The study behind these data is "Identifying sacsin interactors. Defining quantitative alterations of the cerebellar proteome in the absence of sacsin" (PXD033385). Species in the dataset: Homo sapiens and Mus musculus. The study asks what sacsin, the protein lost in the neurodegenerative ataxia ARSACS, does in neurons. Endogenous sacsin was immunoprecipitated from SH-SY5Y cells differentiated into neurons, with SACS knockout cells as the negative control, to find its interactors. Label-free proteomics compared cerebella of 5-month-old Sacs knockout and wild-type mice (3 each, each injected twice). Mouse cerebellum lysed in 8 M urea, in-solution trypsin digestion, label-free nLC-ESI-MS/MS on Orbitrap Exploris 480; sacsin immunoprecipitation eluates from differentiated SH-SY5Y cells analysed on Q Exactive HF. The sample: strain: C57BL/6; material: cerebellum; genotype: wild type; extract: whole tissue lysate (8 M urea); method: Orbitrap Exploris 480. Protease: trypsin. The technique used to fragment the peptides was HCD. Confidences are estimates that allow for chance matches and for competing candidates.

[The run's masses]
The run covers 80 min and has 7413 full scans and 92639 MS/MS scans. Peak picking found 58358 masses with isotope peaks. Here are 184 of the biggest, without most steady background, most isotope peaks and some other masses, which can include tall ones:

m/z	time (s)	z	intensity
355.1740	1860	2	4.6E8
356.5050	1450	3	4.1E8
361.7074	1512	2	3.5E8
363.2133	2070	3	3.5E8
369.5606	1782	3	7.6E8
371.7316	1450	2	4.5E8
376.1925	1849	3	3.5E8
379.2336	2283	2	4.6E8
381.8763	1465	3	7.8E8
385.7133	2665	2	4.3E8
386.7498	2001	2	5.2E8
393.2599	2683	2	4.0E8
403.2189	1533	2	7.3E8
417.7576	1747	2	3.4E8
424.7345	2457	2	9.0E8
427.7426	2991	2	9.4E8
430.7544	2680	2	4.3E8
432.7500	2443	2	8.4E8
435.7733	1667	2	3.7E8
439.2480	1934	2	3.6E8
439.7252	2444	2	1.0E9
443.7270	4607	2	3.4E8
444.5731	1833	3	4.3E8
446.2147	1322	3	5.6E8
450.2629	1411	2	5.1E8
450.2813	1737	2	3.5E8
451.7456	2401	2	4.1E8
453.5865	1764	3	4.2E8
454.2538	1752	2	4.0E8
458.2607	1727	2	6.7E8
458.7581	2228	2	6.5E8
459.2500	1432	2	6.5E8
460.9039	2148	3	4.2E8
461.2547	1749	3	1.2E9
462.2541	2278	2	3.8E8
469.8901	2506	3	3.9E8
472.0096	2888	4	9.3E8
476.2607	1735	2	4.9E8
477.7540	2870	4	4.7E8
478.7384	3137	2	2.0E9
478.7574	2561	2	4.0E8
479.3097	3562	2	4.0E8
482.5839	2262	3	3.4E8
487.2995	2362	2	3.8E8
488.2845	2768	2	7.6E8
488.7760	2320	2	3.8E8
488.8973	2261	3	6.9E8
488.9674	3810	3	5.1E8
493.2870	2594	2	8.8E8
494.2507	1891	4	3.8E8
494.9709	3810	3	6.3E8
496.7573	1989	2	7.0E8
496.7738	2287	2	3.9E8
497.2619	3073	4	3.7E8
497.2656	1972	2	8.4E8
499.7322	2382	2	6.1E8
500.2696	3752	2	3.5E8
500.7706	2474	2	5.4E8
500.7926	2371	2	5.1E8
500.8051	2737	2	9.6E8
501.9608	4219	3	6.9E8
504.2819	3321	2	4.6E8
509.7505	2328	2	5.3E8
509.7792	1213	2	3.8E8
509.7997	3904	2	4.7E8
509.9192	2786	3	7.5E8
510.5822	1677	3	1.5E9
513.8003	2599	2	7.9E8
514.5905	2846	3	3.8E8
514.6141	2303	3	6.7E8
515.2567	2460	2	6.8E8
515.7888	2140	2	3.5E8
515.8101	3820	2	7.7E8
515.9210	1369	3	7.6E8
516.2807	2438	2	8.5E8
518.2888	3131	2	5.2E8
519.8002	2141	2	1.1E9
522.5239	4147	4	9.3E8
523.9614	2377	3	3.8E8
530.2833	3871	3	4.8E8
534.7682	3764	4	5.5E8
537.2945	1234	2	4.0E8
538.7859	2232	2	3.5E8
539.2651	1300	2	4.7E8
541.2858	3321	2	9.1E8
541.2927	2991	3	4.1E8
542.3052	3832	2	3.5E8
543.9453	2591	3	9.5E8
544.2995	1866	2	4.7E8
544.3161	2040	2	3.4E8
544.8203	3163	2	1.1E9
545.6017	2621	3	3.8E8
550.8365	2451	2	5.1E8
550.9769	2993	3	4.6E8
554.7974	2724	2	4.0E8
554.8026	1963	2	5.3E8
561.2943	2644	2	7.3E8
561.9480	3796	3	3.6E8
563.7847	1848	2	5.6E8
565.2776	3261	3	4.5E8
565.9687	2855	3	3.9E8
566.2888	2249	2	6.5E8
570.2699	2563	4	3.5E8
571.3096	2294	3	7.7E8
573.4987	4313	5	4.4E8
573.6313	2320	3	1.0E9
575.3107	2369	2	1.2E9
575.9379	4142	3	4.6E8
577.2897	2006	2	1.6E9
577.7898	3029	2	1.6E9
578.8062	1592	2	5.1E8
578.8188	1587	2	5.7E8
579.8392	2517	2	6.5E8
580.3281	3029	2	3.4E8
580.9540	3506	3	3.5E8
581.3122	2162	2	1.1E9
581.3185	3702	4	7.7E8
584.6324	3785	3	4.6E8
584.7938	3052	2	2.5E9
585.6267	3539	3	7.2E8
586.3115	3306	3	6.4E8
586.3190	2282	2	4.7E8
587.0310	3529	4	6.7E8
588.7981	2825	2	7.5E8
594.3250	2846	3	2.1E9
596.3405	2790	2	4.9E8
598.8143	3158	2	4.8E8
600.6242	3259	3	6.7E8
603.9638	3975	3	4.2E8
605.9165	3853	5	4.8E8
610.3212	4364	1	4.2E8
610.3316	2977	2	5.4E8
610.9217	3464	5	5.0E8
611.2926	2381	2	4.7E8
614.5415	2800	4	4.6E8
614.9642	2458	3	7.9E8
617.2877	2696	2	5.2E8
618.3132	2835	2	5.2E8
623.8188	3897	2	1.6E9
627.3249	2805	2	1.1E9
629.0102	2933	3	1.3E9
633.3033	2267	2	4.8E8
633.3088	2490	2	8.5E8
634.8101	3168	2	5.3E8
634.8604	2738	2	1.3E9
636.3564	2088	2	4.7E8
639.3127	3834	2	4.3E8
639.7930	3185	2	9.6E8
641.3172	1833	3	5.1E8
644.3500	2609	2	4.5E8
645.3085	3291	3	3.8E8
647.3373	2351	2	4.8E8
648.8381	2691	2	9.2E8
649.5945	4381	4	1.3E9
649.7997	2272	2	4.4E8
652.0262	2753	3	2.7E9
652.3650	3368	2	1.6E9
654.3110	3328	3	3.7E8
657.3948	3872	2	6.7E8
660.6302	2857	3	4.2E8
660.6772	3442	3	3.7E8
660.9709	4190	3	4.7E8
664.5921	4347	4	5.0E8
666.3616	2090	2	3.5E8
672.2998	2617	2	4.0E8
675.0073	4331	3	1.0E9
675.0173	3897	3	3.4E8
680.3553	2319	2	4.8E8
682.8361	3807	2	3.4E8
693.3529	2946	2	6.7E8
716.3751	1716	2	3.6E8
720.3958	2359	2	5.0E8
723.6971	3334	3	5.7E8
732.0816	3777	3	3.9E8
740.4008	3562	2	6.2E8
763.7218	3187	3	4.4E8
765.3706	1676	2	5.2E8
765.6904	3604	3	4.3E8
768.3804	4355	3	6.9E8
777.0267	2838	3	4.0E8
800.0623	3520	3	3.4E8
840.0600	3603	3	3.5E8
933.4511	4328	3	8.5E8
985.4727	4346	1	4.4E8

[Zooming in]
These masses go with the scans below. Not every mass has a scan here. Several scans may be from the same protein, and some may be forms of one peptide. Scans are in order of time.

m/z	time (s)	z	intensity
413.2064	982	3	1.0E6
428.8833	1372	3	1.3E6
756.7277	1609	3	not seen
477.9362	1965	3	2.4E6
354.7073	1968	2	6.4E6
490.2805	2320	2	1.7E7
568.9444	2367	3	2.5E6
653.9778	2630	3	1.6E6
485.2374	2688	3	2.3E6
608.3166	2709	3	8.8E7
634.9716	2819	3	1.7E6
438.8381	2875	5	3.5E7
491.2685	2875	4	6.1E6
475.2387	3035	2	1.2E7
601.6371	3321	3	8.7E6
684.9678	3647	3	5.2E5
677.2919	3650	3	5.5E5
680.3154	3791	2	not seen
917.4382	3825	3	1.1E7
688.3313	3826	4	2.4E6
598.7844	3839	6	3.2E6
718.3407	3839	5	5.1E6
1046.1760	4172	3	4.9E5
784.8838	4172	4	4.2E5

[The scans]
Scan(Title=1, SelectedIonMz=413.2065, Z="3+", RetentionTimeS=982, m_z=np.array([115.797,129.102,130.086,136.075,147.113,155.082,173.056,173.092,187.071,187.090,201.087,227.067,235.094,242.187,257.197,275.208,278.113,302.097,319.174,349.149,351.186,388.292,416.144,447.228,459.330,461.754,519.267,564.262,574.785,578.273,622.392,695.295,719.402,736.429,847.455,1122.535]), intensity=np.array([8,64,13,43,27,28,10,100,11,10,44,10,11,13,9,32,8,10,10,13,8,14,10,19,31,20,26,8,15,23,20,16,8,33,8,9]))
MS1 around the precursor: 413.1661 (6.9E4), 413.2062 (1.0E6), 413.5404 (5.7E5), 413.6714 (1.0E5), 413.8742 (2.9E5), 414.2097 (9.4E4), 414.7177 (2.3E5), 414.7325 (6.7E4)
Putative IDs:
1. AEDGENYAIKK (high, 99%)
Matched peaks: y1 at 147.113, y2 at 275.208, y3 at 388.292, y4 at 459.330, y5 at 622.392, y6 at 736.429, y8++ at 461.754, y9++ at 519.267, b2 at 201.087, y1-H2O at 129.102, y1-NH3 at 130.086, y2-H2O at 257.197, y6-NH3 at 719.402, y10-H2O++ at 574.785, a2 at 173.092, int(DG) at 173.056, int(GE) at 187.071, int(IK) at 242.187, int(NY) at 278.113, int(EDG) at 302.097, int(NYA) at 349.149, int(DGEN) at 416.144, imm Y at 136.075

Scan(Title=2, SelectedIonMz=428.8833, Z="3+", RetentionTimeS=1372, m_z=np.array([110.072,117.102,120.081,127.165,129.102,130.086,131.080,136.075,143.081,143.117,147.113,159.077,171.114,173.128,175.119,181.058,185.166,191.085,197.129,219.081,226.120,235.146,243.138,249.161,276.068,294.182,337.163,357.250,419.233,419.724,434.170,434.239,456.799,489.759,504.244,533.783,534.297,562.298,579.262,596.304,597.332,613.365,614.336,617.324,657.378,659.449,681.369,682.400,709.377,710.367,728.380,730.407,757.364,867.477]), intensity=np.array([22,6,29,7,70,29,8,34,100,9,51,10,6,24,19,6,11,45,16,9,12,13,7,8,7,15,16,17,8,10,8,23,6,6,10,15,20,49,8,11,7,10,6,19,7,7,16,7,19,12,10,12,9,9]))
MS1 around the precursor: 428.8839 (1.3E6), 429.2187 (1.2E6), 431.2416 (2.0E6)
Putative IDs:
1. SMAQHLIENNK (high, 99%)
Matched peaks: y1 at 147.113, y2++ at 131.080, y4 at 504.244, y5 at 617.324, y6 at 730.407, y7 at 867.477, y7++ at 434.239, y9++ at 533.783, b2 at 219.081, y1-H2O at 129.102, y1-NH3 at 130.086, y8-NH3++ at 489.759, a2 at 191.085, int(AQH) at 337.163, imm H at 110.072

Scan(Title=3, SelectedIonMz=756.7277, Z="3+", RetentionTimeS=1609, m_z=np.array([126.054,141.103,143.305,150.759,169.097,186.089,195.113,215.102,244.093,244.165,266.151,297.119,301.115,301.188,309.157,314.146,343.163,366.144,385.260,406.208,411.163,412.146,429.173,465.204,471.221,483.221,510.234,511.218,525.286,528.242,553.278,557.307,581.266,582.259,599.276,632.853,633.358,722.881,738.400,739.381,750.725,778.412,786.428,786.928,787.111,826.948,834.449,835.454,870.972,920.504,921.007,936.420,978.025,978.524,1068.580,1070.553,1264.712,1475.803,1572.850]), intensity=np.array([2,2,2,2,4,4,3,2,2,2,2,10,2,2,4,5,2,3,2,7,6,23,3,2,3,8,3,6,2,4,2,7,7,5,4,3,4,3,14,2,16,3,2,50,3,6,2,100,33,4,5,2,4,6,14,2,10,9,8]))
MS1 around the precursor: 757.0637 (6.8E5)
Putative IDs:
1. QGQDVAPPPNPVPQRTSPTGPK (high, 99%)
Matched peaks: y2 at 244.165, y3 at 301.188, y10 at 1068.580, y12 at 1264.712, y12++ at 632.853, y14 at 1475.803, y14++ at 738.400, y15 at 1572.850, y15++ at 786.928, y16++ at 835.454, y17++ at 870.972, y18++ at 920.504, y19++ at 978.025, y21++ at 1070.553, b2 at 186.089, b3 at 314.146, b4 at 429.173, b5 at 528.242, b6 at 599.276, y15-NH3++ at 778.412, y16-NH3++ at 826.948, b3-NH3 at 297.119, b4-H2O at 411.163, b4-NH3 at 412.146, b5-H2O at 510.234, b5-NH3 at 511.218, b6-H2O at 581.266, precursor-H2O+++ at 750.725, int(AP-CO) at 141.103, int(AP) at 169.097, int(PP) at 195.113, int(DV) at 215.102, int(QD) at 244.093, int(APP) at 266.151, int(GQD) at 301.115, int(PPN) at 309.157, int(QDV) at 343.163, int(PPPN) at 406.208, y12++ iso1 at 633.358, y18++ iso1 at 921.007, y19++ iso1 at 978.524

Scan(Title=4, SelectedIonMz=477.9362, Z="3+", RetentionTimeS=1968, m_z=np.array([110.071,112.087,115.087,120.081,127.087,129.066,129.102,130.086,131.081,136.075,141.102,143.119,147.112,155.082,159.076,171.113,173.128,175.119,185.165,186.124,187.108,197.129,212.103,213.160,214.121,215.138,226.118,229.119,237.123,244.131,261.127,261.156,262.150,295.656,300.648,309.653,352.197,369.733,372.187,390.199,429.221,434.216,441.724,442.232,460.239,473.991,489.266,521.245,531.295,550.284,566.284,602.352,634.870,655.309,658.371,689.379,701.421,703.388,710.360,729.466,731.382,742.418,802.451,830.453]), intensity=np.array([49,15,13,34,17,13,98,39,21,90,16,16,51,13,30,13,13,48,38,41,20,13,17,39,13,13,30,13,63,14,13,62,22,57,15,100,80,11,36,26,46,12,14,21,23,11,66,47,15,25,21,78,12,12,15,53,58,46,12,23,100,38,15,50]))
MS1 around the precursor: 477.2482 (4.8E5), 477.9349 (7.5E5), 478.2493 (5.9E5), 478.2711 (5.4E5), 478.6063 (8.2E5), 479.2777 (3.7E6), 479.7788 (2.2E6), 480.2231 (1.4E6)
Putative IDs:
1. YNRSPIVLVENK (high, 99%)
Matched peaks: y1 at 147.112, y2 at 261.156, y2++ at 131.081, y3 at 390.199, y4 at 489.266, y5 at 602.352, y6 at 701.421, y11++ at 634.870, b3 at 434.216, b4 at 521.245, b4++ at 261.127, b5++ at 309.653, b6 at 731.382, b7 at 830.453, y1-H2O at 129.102, y1-NH3 at 130.086, y2-NH3 at 244.131, y3-H2O at 372.187, b5-H2O++ at 300.648, a6 at 703.388, int(IV-CO) at 185.165, int(IV) at 213.160, int(VE) at 229.119, imm R-NH3 at 112.087, imm Y at 136.075

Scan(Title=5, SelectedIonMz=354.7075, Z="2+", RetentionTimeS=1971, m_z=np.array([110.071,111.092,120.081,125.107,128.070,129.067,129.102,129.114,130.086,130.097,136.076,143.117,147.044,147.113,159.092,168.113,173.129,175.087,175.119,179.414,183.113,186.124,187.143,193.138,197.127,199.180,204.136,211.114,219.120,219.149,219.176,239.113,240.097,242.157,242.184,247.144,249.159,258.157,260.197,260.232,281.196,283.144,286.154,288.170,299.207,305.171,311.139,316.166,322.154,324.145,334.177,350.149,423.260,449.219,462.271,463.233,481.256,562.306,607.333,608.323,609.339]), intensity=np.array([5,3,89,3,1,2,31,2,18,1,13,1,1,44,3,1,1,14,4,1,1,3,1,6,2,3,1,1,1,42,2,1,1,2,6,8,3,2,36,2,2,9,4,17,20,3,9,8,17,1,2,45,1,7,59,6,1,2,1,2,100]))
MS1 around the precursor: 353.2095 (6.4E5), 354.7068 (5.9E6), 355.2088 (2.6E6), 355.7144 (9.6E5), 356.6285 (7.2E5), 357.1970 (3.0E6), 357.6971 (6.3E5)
Putative IDs: unidentified

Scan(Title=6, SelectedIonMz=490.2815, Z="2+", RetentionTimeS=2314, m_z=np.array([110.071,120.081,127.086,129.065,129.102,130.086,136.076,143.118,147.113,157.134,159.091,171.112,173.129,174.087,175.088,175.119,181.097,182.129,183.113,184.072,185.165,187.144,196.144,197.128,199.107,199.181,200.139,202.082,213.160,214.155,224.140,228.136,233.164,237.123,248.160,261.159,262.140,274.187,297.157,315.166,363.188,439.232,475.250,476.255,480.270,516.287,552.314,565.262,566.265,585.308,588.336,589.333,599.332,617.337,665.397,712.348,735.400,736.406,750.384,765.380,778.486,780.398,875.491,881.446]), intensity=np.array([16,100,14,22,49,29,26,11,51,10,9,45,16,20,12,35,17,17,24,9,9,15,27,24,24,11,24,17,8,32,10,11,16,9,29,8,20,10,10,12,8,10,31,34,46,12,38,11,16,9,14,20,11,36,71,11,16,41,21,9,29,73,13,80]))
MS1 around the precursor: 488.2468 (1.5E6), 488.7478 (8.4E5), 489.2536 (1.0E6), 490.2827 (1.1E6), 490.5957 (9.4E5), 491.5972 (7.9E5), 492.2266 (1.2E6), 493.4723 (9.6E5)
Putative IDs:
1. NSIILTYR (high, 99%)
Matched peaks: y1 at 175.119, y3 at 439.232, y4 at 552.314, y5 at 665.397, y6 at 778.486, b2 at 202.082, b3 at 315.166, b2-H2O at 184.072, b3-H2O at 297.157, a2 at 174.087, imm Y at 136.076

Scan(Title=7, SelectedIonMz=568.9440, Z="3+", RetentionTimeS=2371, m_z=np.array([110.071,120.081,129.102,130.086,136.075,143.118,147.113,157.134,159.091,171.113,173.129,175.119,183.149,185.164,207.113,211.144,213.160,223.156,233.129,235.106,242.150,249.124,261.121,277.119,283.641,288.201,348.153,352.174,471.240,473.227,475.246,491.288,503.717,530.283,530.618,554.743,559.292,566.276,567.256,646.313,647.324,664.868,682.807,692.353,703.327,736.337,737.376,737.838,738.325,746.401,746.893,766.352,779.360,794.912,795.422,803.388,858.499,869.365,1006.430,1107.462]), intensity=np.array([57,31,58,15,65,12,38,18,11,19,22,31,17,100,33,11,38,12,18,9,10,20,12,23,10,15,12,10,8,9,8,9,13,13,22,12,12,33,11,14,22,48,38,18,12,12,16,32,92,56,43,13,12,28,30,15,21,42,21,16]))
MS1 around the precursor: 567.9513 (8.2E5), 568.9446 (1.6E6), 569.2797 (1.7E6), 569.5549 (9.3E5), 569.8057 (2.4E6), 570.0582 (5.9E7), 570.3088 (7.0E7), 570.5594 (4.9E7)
Putative IDs:
1. VLQGSITHCAEPYMR (high, 99%)
Matched peaks: y1 at 175.119, y4 at 566.276, y4++ at 283.641, y6 at 766.352, y7 at 869.365, y8 at 1006.430, y8++ at 503.717, y9 at 1107.462, y12++ at 682.807, y14++ at 803.388, b2 at 213.160, y13-H2O++ at 737.838, y13-NH3++ at 738.325, a2 at 185.164, int(PY-CO) at 233.129, int(LQ) at 242.150, int(PY) at 261.121, imm H at 110.071, imm Y at 136.075

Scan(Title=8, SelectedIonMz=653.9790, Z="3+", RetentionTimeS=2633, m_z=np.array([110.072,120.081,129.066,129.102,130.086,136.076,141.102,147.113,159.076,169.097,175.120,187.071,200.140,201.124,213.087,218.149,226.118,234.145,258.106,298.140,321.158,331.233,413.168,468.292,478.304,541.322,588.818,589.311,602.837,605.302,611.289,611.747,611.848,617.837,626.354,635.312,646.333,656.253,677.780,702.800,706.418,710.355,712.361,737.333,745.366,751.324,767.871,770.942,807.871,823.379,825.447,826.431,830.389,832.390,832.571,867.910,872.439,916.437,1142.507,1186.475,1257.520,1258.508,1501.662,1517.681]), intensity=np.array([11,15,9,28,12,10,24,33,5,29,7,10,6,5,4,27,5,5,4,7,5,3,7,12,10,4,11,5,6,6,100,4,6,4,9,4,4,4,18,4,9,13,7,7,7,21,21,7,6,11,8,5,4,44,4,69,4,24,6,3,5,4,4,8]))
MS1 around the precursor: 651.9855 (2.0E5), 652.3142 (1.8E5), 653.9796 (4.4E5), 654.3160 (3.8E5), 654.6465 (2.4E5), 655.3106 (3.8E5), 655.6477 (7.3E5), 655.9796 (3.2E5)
Putative IDs:
1. GAPAEDQDC[Carbamidomethyl]GRLPDFIAK (high, 99%)
Matched peaks: y1 at 147.113, y2 at 218.149, y3 at 331.233, y4 at 478.304, y10++ at 588.818, y11++ at 646.333, y12++ at 710.355, y13++ at 767.871, y14++ at 832.390, y15++ at 867.910, y16++ at 916.437, y16+++ at 611.289, b2 at 129.066, b3 at 226.118, y1-H2O at 129.102, y1-NH3 at 130.086, y2-H2O at 200.140, y2-NH3 at 201.124, y14-H2O++ at 823.379, int(AP-CO) at 141.102, int(AP) at 169.097, int(PD) at 213.087, int(PAE) at 298.140, int(PAED) at 413.168, int(PAEDQD) at 656.253, imm F at 120.081

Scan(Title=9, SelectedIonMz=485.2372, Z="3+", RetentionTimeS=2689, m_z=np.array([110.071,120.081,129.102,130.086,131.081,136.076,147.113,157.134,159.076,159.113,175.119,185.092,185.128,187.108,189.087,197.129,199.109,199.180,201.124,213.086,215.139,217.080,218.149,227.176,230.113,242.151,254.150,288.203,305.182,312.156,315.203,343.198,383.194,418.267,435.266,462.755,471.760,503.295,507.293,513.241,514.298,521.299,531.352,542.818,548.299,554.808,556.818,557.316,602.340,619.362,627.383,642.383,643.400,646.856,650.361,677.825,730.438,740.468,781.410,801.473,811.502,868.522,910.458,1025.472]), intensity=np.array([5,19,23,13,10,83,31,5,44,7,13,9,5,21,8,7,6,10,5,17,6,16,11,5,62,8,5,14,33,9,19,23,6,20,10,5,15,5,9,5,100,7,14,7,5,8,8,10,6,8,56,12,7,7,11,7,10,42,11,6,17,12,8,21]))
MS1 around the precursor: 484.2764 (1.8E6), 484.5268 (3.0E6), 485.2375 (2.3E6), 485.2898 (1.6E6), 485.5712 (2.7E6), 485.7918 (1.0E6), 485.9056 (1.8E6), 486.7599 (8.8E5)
Putative IDs:
1. VSEIDEMFEARK (high, 99%)
Matched peaks: y1 at 147.113, y4 at 503.295, y5 at 650.361, y6 at 781.410, y7 at 910.458, y8 at 1025.472, y8++ at 513.241, y11++ at 677.825, b2 at 187.108, y1-H2O at 129.102, y1-NH3 at 130.086, a2 at 159.113, imm F at 120.081
Looks chimeric with: TGAIIPELR (2+, m/z 485.29): b2 at 159.076, y1 at 175.119, b3 at 230.113, y2 at 288.203, b4 at 343.198, y4 at 514.298, y5 at 627.383, y6 at 740.468, y7 at 811.502

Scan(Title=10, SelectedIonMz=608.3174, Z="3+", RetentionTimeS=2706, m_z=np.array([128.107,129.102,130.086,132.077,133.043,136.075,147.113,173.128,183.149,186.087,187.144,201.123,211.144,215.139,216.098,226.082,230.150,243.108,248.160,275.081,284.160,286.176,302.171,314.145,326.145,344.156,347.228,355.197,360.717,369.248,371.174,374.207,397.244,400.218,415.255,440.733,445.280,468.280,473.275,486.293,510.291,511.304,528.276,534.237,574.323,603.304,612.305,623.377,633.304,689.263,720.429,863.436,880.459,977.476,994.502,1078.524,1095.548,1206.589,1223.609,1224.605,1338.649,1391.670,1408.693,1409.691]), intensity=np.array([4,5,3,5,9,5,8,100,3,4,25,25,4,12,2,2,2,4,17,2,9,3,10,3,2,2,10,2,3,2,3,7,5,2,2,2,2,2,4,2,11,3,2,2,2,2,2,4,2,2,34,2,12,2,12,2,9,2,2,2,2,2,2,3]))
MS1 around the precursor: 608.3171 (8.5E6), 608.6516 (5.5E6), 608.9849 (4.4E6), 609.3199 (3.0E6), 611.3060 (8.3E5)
Putative IDs:
1. SITIANQTNC[Carbamidomethyl]PLYVTK (high, 99%)
Matched peaks: y1 at 147.113, y2 at 248.160, y3 at 347.228, y4 at 510.291, y5 at 623.377, y6 at 720.429, y6++ at 360.717, y7 at 880.459, y7++ at 440.733, y8 at 994.502, y9 at 1095.548, y10 at 1223.609, y10++ at 612.305, y12 at 1408.693, b2 at 201.123, b3 at 302.171, b4 at 415.255, b5 at 486.293, y1-H2O at 129.102, y1-NH3 at 130.086, y2-H2O at 230.150, y7-NH3 at 863.436, y8-NH3 at 977.476, y9-NH3 at 1078.524, y10-NH3 at 1206.589, y10-H2O++ at 603.304, y12-NH3 at 1391.670, b3-H2O at 284.160, b4-H2O at 397.244, b5-H2O at 468.280, a2 at 173.128, int(PL-CO) at 183.149, int(AN) at 186.087, int(IT-CO) at 187.144, int(PL) at 211.144, int(IT) at 215.139, int(TN) at 216.098, int(NQ) at 243.108, int(NC[Carbamidomethyl]) at 275.081, int(TIA) at 286.176, int(ANQ) at 314.145, int(NQT-H2O) at 326.145, int(NQT) at 344.156, int(C[Carbamidomethyl]PL) at 371.174, int(PLY) at 374.207, int(TIAN) at 400.218, int(PLYV) at 473.275, int(C[Carbamidomethyl]PLY) at 534.237, int(PLYVT) at 574.323, imm C(cam) at 133.043, imm Y at 136.075, y10 iso1 at 1224.605, y12 iso1 at 1409.691

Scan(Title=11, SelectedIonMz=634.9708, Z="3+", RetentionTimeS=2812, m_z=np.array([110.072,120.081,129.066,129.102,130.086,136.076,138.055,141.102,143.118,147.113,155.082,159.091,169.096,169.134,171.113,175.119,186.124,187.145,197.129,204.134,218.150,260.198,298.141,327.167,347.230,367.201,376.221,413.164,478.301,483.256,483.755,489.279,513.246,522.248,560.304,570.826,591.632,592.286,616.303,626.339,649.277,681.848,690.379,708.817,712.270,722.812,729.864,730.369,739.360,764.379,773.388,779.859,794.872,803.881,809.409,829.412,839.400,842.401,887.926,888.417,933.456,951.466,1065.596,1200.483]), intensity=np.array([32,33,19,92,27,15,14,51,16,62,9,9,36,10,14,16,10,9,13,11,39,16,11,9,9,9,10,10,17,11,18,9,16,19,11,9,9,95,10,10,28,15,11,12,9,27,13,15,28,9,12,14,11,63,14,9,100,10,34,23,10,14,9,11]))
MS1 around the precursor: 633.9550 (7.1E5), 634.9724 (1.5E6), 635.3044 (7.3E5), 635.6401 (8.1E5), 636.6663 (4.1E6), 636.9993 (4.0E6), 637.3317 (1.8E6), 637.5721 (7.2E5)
Relative to scan 8, this peptide measures about 57.02 Da lighter. Recurring here: that scan's b2, y1, y2 and y4. Moved by the same mass, divided by the ion's charge: scan 8's y10++ to 560.304, y12++ to 681.848, y13++ to 739.360, y14++ to 803.881, y15++ to 839.400.
Putative IDs:
1. GAPAEDQDCGRLPDFIAK (high, 99%)
Matched peaks: y1 at 147.113, y2 at 218.150, y4 at 478.301, y6 at 690.379, y10++ at 560.304, y12++ at 681.848, y13++ at 739.360, y14++ at 803.881, y15++ at 839.400, y16++ at 887.926, y16+++ at 592.286, b2 at 129.066, y1-H2O at 129.102, y1-NH3 at 130.086, y14-H2O++ at 794.872, int(PAE) at 298.141, int(PAED) at 413.164, imm F at 120.081

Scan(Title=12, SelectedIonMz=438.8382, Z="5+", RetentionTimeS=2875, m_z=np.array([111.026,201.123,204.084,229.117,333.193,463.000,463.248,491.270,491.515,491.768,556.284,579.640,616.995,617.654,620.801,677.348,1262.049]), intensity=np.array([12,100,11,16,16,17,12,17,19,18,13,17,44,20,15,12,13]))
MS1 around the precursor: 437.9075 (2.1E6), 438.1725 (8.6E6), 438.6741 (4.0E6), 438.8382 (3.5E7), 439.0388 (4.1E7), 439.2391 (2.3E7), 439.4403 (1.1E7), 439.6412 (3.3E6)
Putative IDs:
1. DILLRPELEELRNEHSAR (fairly high, 90%)
Matched peaks: y3 at 333.193, y8++ at 491.768, y9++ at 556.284, y10++ at 620.801, y11++ at 677.348, y15+++ at 616.995, b2 at 229.117, a2 at 201.123

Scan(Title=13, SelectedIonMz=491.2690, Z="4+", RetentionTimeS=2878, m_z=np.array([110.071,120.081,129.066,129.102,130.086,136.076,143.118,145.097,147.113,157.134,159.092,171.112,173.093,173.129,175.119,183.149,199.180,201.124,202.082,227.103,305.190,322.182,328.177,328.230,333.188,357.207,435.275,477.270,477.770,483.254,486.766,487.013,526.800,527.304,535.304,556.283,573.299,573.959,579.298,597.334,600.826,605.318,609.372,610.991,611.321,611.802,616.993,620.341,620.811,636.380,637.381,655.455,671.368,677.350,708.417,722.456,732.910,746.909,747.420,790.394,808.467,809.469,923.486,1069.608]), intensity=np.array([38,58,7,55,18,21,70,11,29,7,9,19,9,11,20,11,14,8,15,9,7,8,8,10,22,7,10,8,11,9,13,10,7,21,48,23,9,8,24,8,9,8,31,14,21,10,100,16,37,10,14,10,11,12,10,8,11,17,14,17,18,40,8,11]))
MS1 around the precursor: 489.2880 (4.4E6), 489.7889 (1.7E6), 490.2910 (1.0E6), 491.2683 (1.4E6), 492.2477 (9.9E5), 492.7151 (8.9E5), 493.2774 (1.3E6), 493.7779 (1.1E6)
Against scan 12, the neutral mass is about 228.11 Da lighter. The two peak together, so the shorter may have broken off the longer in the ion source. The peaks in common include that scan's y3, y9++, y10++, y11++ and y15+++.
Putative IDs:
1. LLRPELEELRNEHSAR (high, 99%)
Matched peaks: y1 at 175.119, y3 at 333.188, y8+++ at 328.177, y9++ at 556.283, y10++ at 620.811, y11++ at 677.350, y13++ at 790.394, y14+++ at 579.298, y15+++ at 616.993, b5 at 609.372, b5++ at 305.190, b6 at 722.456, b12++ at 746.909, y8-NH3++ at 483.254, y10-H2O++ at 611.802, a2 at 199.180, precursor-H2O++++ at 486.766, precursor-NH3++++ at 487.013, imm H at 110.071

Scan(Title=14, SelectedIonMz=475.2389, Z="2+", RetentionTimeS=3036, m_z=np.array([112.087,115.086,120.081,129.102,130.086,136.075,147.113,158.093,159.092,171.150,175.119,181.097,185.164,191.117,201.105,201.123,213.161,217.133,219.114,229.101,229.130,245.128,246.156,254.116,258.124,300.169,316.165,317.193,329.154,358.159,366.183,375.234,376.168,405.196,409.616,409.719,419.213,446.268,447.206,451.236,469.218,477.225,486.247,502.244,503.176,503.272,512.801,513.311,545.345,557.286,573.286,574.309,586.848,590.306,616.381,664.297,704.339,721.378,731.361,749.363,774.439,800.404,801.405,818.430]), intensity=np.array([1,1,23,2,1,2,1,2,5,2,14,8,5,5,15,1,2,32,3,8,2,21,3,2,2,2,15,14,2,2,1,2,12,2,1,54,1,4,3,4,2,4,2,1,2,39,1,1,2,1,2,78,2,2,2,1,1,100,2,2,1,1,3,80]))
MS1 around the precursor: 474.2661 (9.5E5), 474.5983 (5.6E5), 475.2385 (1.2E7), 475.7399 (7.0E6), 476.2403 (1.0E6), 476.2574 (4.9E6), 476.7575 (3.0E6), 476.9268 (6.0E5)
Putative IDs:
1. MPFAWAAR (high, 99%)
Matched peaks: y1 at 175.119, y2 at 246.156, y3 at 317.193, y4 at 503.272, y5 at 574.309, y6 at 721.378, y7 at 818.430, y7++ at 409.719, b2 at 229.101, b3 at 376.168, b4 at 447.206, y1-NH3 at 158.093, y2-NH3 at 229.130, y3-NH3 at 300.169, y4-NH3 at 486.247, y5-NH3 at 557.286, y7-NH3 at 801.405, b3-H2O at 358.159, a2 at 201.105, a4 at 419.213, int(FA-CO) at 191.117, int(PF-CO) at 217.133, int(FA) at 219.114, int(PF) at 245.128, int(AW) at 258.124, int(PFA) at 316.165, int(PFAW) at 502.244, imm R-NH3 at 112.087, imm F at 120.081, imm W at 159.092

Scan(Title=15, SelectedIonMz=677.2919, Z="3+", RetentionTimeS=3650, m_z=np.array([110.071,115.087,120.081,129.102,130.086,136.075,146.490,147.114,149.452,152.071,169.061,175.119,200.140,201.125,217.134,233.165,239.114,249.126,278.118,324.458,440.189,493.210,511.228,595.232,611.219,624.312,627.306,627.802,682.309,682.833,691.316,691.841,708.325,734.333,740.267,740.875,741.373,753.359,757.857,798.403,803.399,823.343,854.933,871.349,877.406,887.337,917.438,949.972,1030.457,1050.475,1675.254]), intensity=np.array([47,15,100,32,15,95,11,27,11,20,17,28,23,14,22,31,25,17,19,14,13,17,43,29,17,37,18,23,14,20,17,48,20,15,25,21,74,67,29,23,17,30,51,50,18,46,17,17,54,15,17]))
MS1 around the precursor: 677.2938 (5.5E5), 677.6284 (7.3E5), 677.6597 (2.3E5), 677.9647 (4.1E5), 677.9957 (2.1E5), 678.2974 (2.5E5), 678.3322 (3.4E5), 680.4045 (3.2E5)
Putative IDs:
1. THNSALEYNIFEGM[Oxidation]ECR (fairly high, 90%)
Matched peaks: y1 at 175.119, y5 at 611.219, y6 at 740.267, y7 at 887.337, b2 at 239.114, b4 at 440.189, b5 at 511.228, b6 at 624.312, b7 at 753.359, b9 at 1030.457, y7-CH4SO at 823.343, b5-H2O at 493.210, imm H at 110.071, imm F at 120.081, imm Y at 136.075

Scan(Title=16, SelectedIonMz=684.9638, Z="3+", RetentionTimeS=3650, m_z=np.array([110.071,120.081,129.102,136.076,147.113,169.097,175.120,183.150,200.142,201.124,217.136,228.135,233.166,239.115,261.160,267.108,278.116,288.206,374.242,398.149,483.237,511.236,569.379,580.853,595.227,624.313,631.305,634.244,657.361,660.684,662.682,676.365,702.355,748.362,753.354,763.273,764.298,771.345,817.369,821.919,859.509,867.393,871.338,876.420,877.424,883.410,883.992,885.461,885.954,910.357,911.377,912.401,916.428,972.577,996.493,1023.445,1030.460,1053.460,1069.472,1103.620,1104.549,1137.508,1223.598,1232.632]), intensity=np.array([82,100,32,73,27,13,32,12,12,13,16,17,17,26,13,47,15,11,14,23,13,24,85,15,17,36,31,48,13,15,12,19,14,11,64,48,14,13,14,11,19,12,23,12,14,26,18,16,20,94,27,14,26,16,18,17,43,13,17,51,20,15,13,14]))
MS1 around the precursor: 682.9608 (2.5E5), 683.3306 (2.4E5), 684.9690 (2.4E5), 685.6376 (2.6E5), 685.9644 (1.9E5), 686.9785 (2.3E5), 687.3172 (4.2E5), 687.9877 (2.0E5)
Compared with scan 15, this peptide measures about 23.02 Da heavier. The peaks in common include scan 15's b2, b5, b6, b7, b9 and y1. Shifted by that mass: that scan's y5 to 634.244, y7 to 910.357.
Putative IDs:
1. THNSALEYNIFEGME[Dehydrated]C[Carbamidomethyl]R (medium, 80%)
Matched peaks: y1 at 175.120, y5 at 634.244, y7 at 910.357, y8 at 1023.445, b2 at 239.115, b5 at 511.236, b6 at 624.313, b7 at 753.354, b8 at 916.428, b9 at 1030.460, int(NI-CO) at 200.142, int(NI) at 228.135, int(IF-CO) at 233.166, int(IF) at 261.160, int(YN) at 278.116, imm H at 110.071, imm F at 120.081, imm Y at 136.076

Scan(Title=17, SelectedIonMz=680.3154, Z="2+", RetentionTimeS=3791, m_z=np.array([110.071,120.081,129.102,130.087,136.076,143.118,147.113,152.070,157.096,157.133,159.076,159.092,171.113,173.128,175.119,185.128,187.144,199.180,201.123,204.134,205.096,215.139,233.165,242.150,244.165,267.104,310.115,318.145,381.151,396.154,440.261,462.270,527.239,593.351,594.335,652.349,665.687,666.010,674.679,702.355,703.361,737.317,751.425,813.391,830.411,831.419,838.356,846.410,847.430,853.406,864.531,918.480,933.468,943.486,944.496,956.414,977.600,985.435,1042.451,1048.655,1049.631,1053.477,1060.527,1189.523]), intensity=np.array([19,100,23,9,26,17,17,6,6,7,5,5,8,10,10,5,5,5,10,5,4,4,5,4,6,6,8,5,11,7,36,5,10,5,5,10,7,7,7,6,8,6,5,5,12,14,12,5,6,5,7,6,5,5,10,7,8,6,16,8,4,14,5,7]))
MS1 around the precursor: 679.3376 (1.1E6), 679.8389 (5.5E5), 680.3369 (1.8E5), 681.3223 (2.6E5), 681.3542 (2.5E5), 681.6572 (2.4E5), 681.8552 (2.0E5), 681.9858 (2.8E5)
Putative IDs:
1. KGYLEM[Oxidation]SVEC[Carbamidomethyl]K (fairly high, 90%)
Matched peaks: y1 at 147.113, b4 at 462.270, b9 at 1053.477, y1-H2O at 129.102, y1-NH3 at 130.087, imm Y at 136.076

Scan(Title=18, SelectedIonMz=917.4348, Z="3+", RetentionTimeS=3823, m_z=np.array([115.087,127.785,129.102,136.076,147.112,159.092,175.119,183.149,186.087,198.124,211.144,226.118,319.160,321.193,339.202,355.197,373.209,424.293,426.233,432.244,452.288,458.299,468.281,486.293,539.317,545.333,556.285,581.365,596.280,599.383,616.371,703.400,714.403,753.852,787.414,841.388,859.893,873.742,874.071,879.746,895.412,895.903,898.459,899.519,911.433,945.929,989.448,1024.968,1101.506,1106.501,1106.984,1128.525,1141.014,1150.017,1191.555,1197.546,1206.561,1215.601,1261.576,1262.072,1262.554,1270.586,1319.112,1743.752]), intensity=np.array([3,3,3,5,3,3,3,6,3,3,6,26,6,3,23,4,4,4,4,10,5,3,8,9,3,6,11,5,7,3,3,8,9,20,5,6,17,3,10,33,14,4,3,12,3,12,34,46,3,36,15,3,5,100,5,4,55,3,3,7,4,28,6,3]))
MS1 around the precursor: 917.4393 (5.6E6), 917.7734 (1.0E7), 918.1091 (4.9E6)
Putative IDs:
1. IPQISYASTAPDLSDNSRYDFFSR (high, 99%)
Matched peaks: y1 at 175.119, y4 at 556.285, y9 at 1191.555, y9++ at 596.280, y12++ at 753.852, y14++ at 859.893, y15++ at 895.412, y16++ at 945.929, y17++ at 989.448, y18++ at 1024.968, y19++ at 1106.501, y20++ at 1150.017, y21++ at 1206.561, y22++ at 1270.586, y23++ at 1319.112, y23+++ at 879.746, b2 at 211.144, b3 at 339.202, b4 at 452.288, b5 at 539.317, y20-H2O++ at 1141.014, y21-H2O++ at 1197.546, y22-H2O++ at 1261.576, y22-NH3++ at 1262.072, b3-H2O at 321.193, a2 at 183.149, a4 at 424.293, precursor-H2O+++ at 911.433, int(PQ-CO) at 198.124, int(PQ) at 226.118, int(PQIS) at 426.233, imm Y at 136.076

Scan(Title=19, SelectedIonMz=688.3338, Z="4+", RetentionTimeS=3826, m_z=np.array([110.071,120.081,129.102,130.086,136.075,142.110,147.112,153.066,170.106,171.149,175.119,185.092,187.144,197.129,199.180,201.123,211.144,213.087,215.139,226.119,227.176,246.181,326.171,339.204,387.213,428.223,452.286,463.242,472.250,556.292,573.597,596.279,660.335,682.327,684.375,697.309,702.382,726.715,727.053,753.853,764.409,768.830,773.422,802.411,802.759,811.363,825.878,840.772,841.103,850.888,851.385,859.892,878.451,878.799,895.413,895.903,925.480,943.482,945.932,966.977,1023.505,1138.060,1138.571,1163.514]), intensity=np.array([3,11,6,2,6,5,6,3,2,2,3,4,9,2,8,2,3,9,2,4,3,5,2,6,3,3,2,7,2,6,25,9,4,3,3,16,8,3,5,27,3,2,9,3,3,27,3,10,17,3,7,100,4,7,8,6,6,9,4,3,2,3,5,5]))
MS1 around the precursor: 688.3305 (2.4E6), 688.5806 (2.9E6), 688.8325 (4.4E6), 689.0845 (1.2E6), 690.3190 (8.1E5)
The same neutral mass as scan 18, at another charge and at about the same time. Shared peaks include that scan's b4, y1, y4, y9++, y12++, y14++, y15++ and y16++.
Putative IDs:
1. IPQISYASTAPDLSDNSRYDFFSR (high, 99%)
Matched peaks: y1 at 175.119, y4 at 556.292, y9++ at 596.279, y11++ at 697.309, y12++ at 753.853, y13++ at 811.363, y14++ at 859.892, y14+++ at 573.597, y15++ at 895.413, y16++ at 945.932, b2 at 211.144, b3 at 339.204, b4 at 452.286, b6 at 702.382, b7 at 773.422, y14-H2O++ at 850.888, y14-NH3++ at 851.385, b6-H2O at 684.375, b9-H2O at 943.482, int(PD-CO) at 185.092, int(IS) at 201.123, int(PD) at 213.087, int(PQ) at 226.119, int(PDL) at 326.171, int(PQISYA) at 660.335, imm F at 120.081, imm Y at 136.075

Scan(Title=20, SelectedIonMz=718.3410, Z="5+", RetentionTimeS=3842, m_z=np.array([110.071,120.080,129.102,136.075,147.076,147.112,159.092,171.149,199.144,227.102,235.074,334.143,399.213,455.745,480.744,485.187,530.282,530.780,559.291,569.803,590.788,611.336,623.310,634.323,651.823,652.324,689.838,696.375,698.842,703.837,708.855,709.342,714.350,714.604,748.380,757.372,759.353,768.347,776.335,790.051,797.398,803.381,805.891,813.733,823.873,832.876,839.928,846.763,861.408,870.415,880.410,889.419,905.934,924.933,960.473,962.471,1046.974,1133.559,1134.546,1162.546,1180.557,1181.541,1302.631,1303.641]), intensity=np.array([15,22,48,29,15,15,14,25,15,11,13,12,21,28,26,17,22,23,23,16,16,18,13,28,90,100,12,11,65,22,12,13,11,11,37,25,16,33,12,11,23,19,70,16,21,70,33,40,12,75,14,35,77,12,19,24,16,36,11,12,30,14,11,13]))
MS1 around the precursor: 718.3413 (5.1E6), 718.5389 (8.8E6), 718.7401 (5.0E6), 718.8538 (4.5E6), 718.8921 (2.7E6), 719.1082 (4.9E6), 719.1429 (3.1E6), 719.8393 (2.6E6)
Putative IDs:
1. EAGHGTQKEEIPEEELAEDVEEIDHAERELR (fairly high, 90%)
Matched peaks: y7++ at 455.745, y9++ at 569.803, y10++ at 634.323, y11++ at 698.842, y12++ at 748.380, y13++ at 805.891, y14++ at 870.415, y15++ at 905.934, y16++ at 962.471, y20+++ at 803.381, b11 at 1180.557, b11++ at 590.788, b13++ at 703.837, b14++ at 768.347, b15++ at 832.876, b16++ at 889.419, b17++ at 924.933, b19++ at 1046.974, y11-H2O++ at 689.838, y14-H2O++ at 861.408, b11-H2O at 1162.546, b14-H2O++ at 759.353, b15-H2O++ at 823.873, b16-H2O++ at 880.410, int(PE) at 227.102, int(PEEE) at 485.187, imm H at 110.071

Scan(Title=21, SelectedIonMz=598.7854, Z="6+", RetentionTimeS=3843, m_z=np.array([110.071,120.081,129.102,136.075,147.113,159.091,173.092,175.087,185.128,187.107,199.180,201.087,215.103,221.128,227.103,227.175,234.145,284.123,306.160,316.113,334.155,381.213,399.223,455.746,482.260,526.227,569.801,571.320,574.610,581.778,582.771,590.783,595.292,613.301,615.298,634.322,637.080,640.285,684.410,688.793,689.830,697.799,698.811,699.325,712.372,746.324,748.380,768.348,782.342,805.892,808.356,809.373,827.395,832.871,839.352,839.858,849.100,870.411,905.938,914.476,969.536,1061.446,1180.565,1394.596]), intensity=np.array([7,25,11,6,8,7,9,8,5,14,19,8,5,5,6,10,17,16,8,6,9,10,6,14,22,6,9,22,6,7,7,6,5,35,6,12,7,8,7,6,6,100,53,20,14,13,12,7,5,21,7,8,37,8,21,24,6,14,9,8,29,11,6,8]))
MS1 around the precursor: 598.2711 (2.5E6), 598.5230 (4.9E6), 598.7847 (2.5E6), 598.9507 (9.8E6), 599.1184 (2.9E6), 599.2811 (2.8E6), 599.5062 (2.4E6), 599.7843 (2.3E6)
Same neutral mass as scan 20, in a different charge state and at about the same time. The peaks in common include scan 20's b15++, y7++, y9++, y10++, y12++, y13++, y14++ and y15++.
Putative IDs:
1. EAGHGTQKEEIPEEELAEDVEEIDHAERELR (fairly high, 90%)
Matched peaks: y7++ at 455.746, y9++ at 569.801, y10++ at 634.322, y12++ at 748.380, y13++ at 805.892, y14++ at 870.411, y15++ at 905.938, b2 at 201.087, b11 at 1180.565, b11++ at 590.783, b14++ at 768.348, b15++ at 832.871, b11-H2O++ at 581.778, a2 at 173.092, imm H at 110.071
Looks chimeric with: FWAHEHWGLDDPADVMTFSK (4+, m/z 598.02): y1 at 147.113, y2 at 234.145, b2 at 334.155, y3 at 381.213, y4 at 482.260, y5 at 613.301, y6 at 712.372, b6 at 808.356, y7 at 827.395, b11 at 1394.596

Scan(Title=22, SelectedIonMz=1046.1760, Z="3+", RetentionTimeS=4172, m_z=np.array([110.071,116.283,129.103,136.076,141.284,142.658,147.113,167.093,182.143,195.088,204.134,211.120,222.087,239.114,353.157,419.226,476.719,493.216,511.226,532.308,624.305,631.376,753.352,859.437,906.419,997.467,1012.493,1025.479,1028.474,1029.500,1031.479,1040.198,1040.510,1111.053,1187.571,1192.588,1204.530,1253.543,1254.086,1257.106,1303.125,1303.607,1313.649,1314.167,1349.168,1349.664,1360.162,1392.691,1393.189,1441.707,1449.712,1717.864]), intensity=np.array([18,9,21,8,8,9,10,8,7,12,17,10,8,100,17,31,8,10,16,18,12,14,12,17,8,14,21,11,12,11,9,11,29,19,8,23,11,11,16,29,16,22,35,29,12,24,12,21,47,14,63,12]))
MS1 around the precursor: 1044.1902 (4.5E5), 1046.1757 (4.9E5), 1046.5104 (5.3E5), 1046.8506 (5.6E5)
Against scan 15, this peptide measures about 1106.65 Da heavier. Shared peaks include that scan's b2, b5, b6 and b7. Moved by the same mass: scan 15's y5 to 1717.864 (y16 here).
Putative IDs:
1. THNSALEYNIFEGMEC[Carbamidomethyl]RGSPLVVISQGK (fairly high, 90%)
Matched peaks: y1 at 147.113, y2 at 204.134, y4 at 419.226, y5 at 532.308, y6 at 631.376, y16 at 1717.864, y16++ at 859.437, y20++ at 1111.053, y21++ at 1192.588, y22++ at 1257.106, y23++ at 1313.649, y24++ at 1349.168, y25++ at 1392.691, y26++ at 1449.712, y27+++ at 1012.493, b2 at 239.114, b3 at 353.157, b5 at 511.226, b6 at 624.305, b7 at 753.352, b23++ at 1303.125, y1-H2O at 129.103, b5-H2O at 493.216, a2 at 211.120, precursor-NH3+++ at 1040.510, imm H at 110.071, imm Y at 136.076, y24++ iso1 at 1349.664, y25++ iso1 at 1393.189

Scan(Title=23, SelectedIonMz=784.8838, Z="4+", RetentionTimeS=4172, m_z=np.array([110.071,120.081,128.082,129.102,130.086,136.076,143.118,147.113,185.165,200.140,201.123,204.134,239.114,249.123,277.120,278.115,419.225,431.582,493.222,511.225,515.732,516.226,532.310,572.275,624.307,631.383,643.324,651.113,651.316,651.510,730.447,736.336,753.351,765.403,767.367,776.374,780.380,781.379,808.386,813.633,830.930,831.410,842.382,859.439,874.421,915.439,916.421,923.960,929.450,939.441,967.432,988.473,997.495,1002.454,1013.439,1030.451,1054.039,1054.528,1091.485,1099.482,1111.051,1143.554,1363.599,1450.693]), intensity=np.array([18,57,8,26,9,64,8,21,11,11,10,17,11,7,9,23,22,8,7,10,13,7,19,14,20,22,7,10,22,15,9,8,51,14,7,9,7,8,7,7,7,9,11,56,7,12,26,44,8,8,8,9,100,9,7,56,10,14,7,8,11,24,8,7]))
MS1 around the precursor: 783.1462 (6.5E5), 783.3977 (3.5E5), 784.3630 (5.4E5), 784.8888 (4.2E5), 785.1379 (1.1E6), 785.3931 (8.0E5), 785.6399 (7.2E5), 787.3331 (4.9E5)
The same neutral mass as scan 22, at another charge and at about the same time. Recurring here: scan 22's b7, y1, y2, y4, y5, y6, y16++ and y20++.
Putative IDs:
1. THNSALEYNIFEGMEC[Carbamidomethyl]RGSPLVVISQGK (high, 99%)
Matched peaks: y1 at 147.113, y2 at 204.134, y4 at 419.225, y5 at 532.310, y6 at 631.383, y7 at 730.447, y14++ at 765.403, y15++ at 830.930, y16++ at 859.439, y17++ at 923.960, y18++ at 997.495, y19++ at 1054.039, y20++ at 1111.051, b2 at 239.114, b5 at 511.225, b6 at 624.307, b7 at 753.351, b8 at 916.421, b9 at 1030.451, b9++ at 515.732, b10 at 1143.554, b10++ at 572.275, y1-H2O at 129.102, y1-NH3 at 130.086, y17-NH3++ at 915.439, b5-H2O at 493.222, b7-NH3 at 736.336, b9-NH3 at 1013.439, precursor-H2O++++ at 780.380, int(IS) at 201.123, int(FE-CO) at 249.123, int(FE) at 277.120, int(YN) at 278.115, imm H at 110.071, imm F at 120.081, imm Y at 136.076

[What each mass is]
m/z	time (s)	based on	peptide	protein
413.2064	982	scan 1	AEDGENYAIKK	Tbca
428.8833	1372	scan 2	SMAQHLIENNK	Dock9
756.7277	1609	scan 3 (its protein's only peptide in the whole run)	QGQDVAPPPNPVPQRTSPTGPK	Mapre3 (rests on one peptide)
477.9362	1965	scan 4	YNRSPIVLVENK	Ptar1
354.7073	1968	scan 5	not assigned	-
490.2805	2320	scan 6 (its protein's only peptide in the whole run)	NSIILTYR	Cpsf2 (rests on one peptide)
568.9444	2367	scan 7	VLQGSITHCAEPYMR	Dock9
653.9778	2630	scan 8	GAPAEDQDC[Carbamidomethyl]GRLPDFIAK	Sort1
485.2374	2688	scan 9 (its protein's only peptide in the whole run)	VSEIDEMFEARK	Abca5 (rests on one peptide)
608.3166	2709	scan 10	SITIANQTNC[Carbamidomethyl]PLYVTK	Dpysl2
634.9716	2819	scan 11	GAPAEDQDCGRLPDFIAK	Sort1
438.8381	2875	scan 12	DILLRPELEELRNEHSAR	Cyb5r3
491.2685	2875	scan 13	LLRPELEELRNEHSAR	Cyb5r3
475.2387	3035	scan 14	MPFAWAAR	Dock9 (or a close relative)
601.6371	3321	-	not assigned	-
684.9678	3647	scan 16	THNSALEYNIFEGME[Dehydrated]C[Carbamidomethyl]R (uncertain)	Dpysl2, if the peptide is right
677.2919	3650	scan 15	THNSALEYNIFEGM[Oxidation]ECR	Dpysl2
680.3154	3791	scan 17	KGYLEM[Oxidation]SVEC[Carbamidomethyl]K	Rsf1
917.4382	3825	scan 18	IPQISYASTAPDLSDNSRYDFFSR	Grm4
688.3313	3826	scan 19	IPQISYASTAPDLSDNSRYDFFSR	Grm4
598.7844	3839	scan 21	EAGHGTQKEEIPEEELAEDVEEIDHAERELR	Atp2b1
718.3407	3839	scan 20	EAGHGTQKEEIPEEELAEDVEEIDHAERELR	Atp2b1
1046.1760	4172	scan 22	THNSALEYNIFEGMEC[Carbamidomethyl]RGSPLVVISQGK	Dpysl2
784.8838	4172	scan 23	THNSALEYNIFEGMEC[Carbamidomethyl]RGSPLVVISQGK	Dpysl2

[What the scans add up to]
- Scans 2, 7 and 14: 3 peptides of Dedicator of cytokinesis protein 9 (Dock9, Q8BIK4). These scans cover residues 491-505, 532-539 and 979-989 of its 2055 residues. 1 of the peptides could also come from a close relative.
- Scans 10, 15, 22 and 23: 3 peptides of Dihydropyrimidinase-related protein 2 (Dpysl2, O08553). These scans cover residues 239-254 and 424-451 of its 572 residues. Scan 16 may belong here too.
- Scans 12 and 13: 2 peptides of NADH-cytochrome b5 reductase 3 (Cyb5r3, Q9DCN2). These scans cover residues 215-232 of its 301 residues.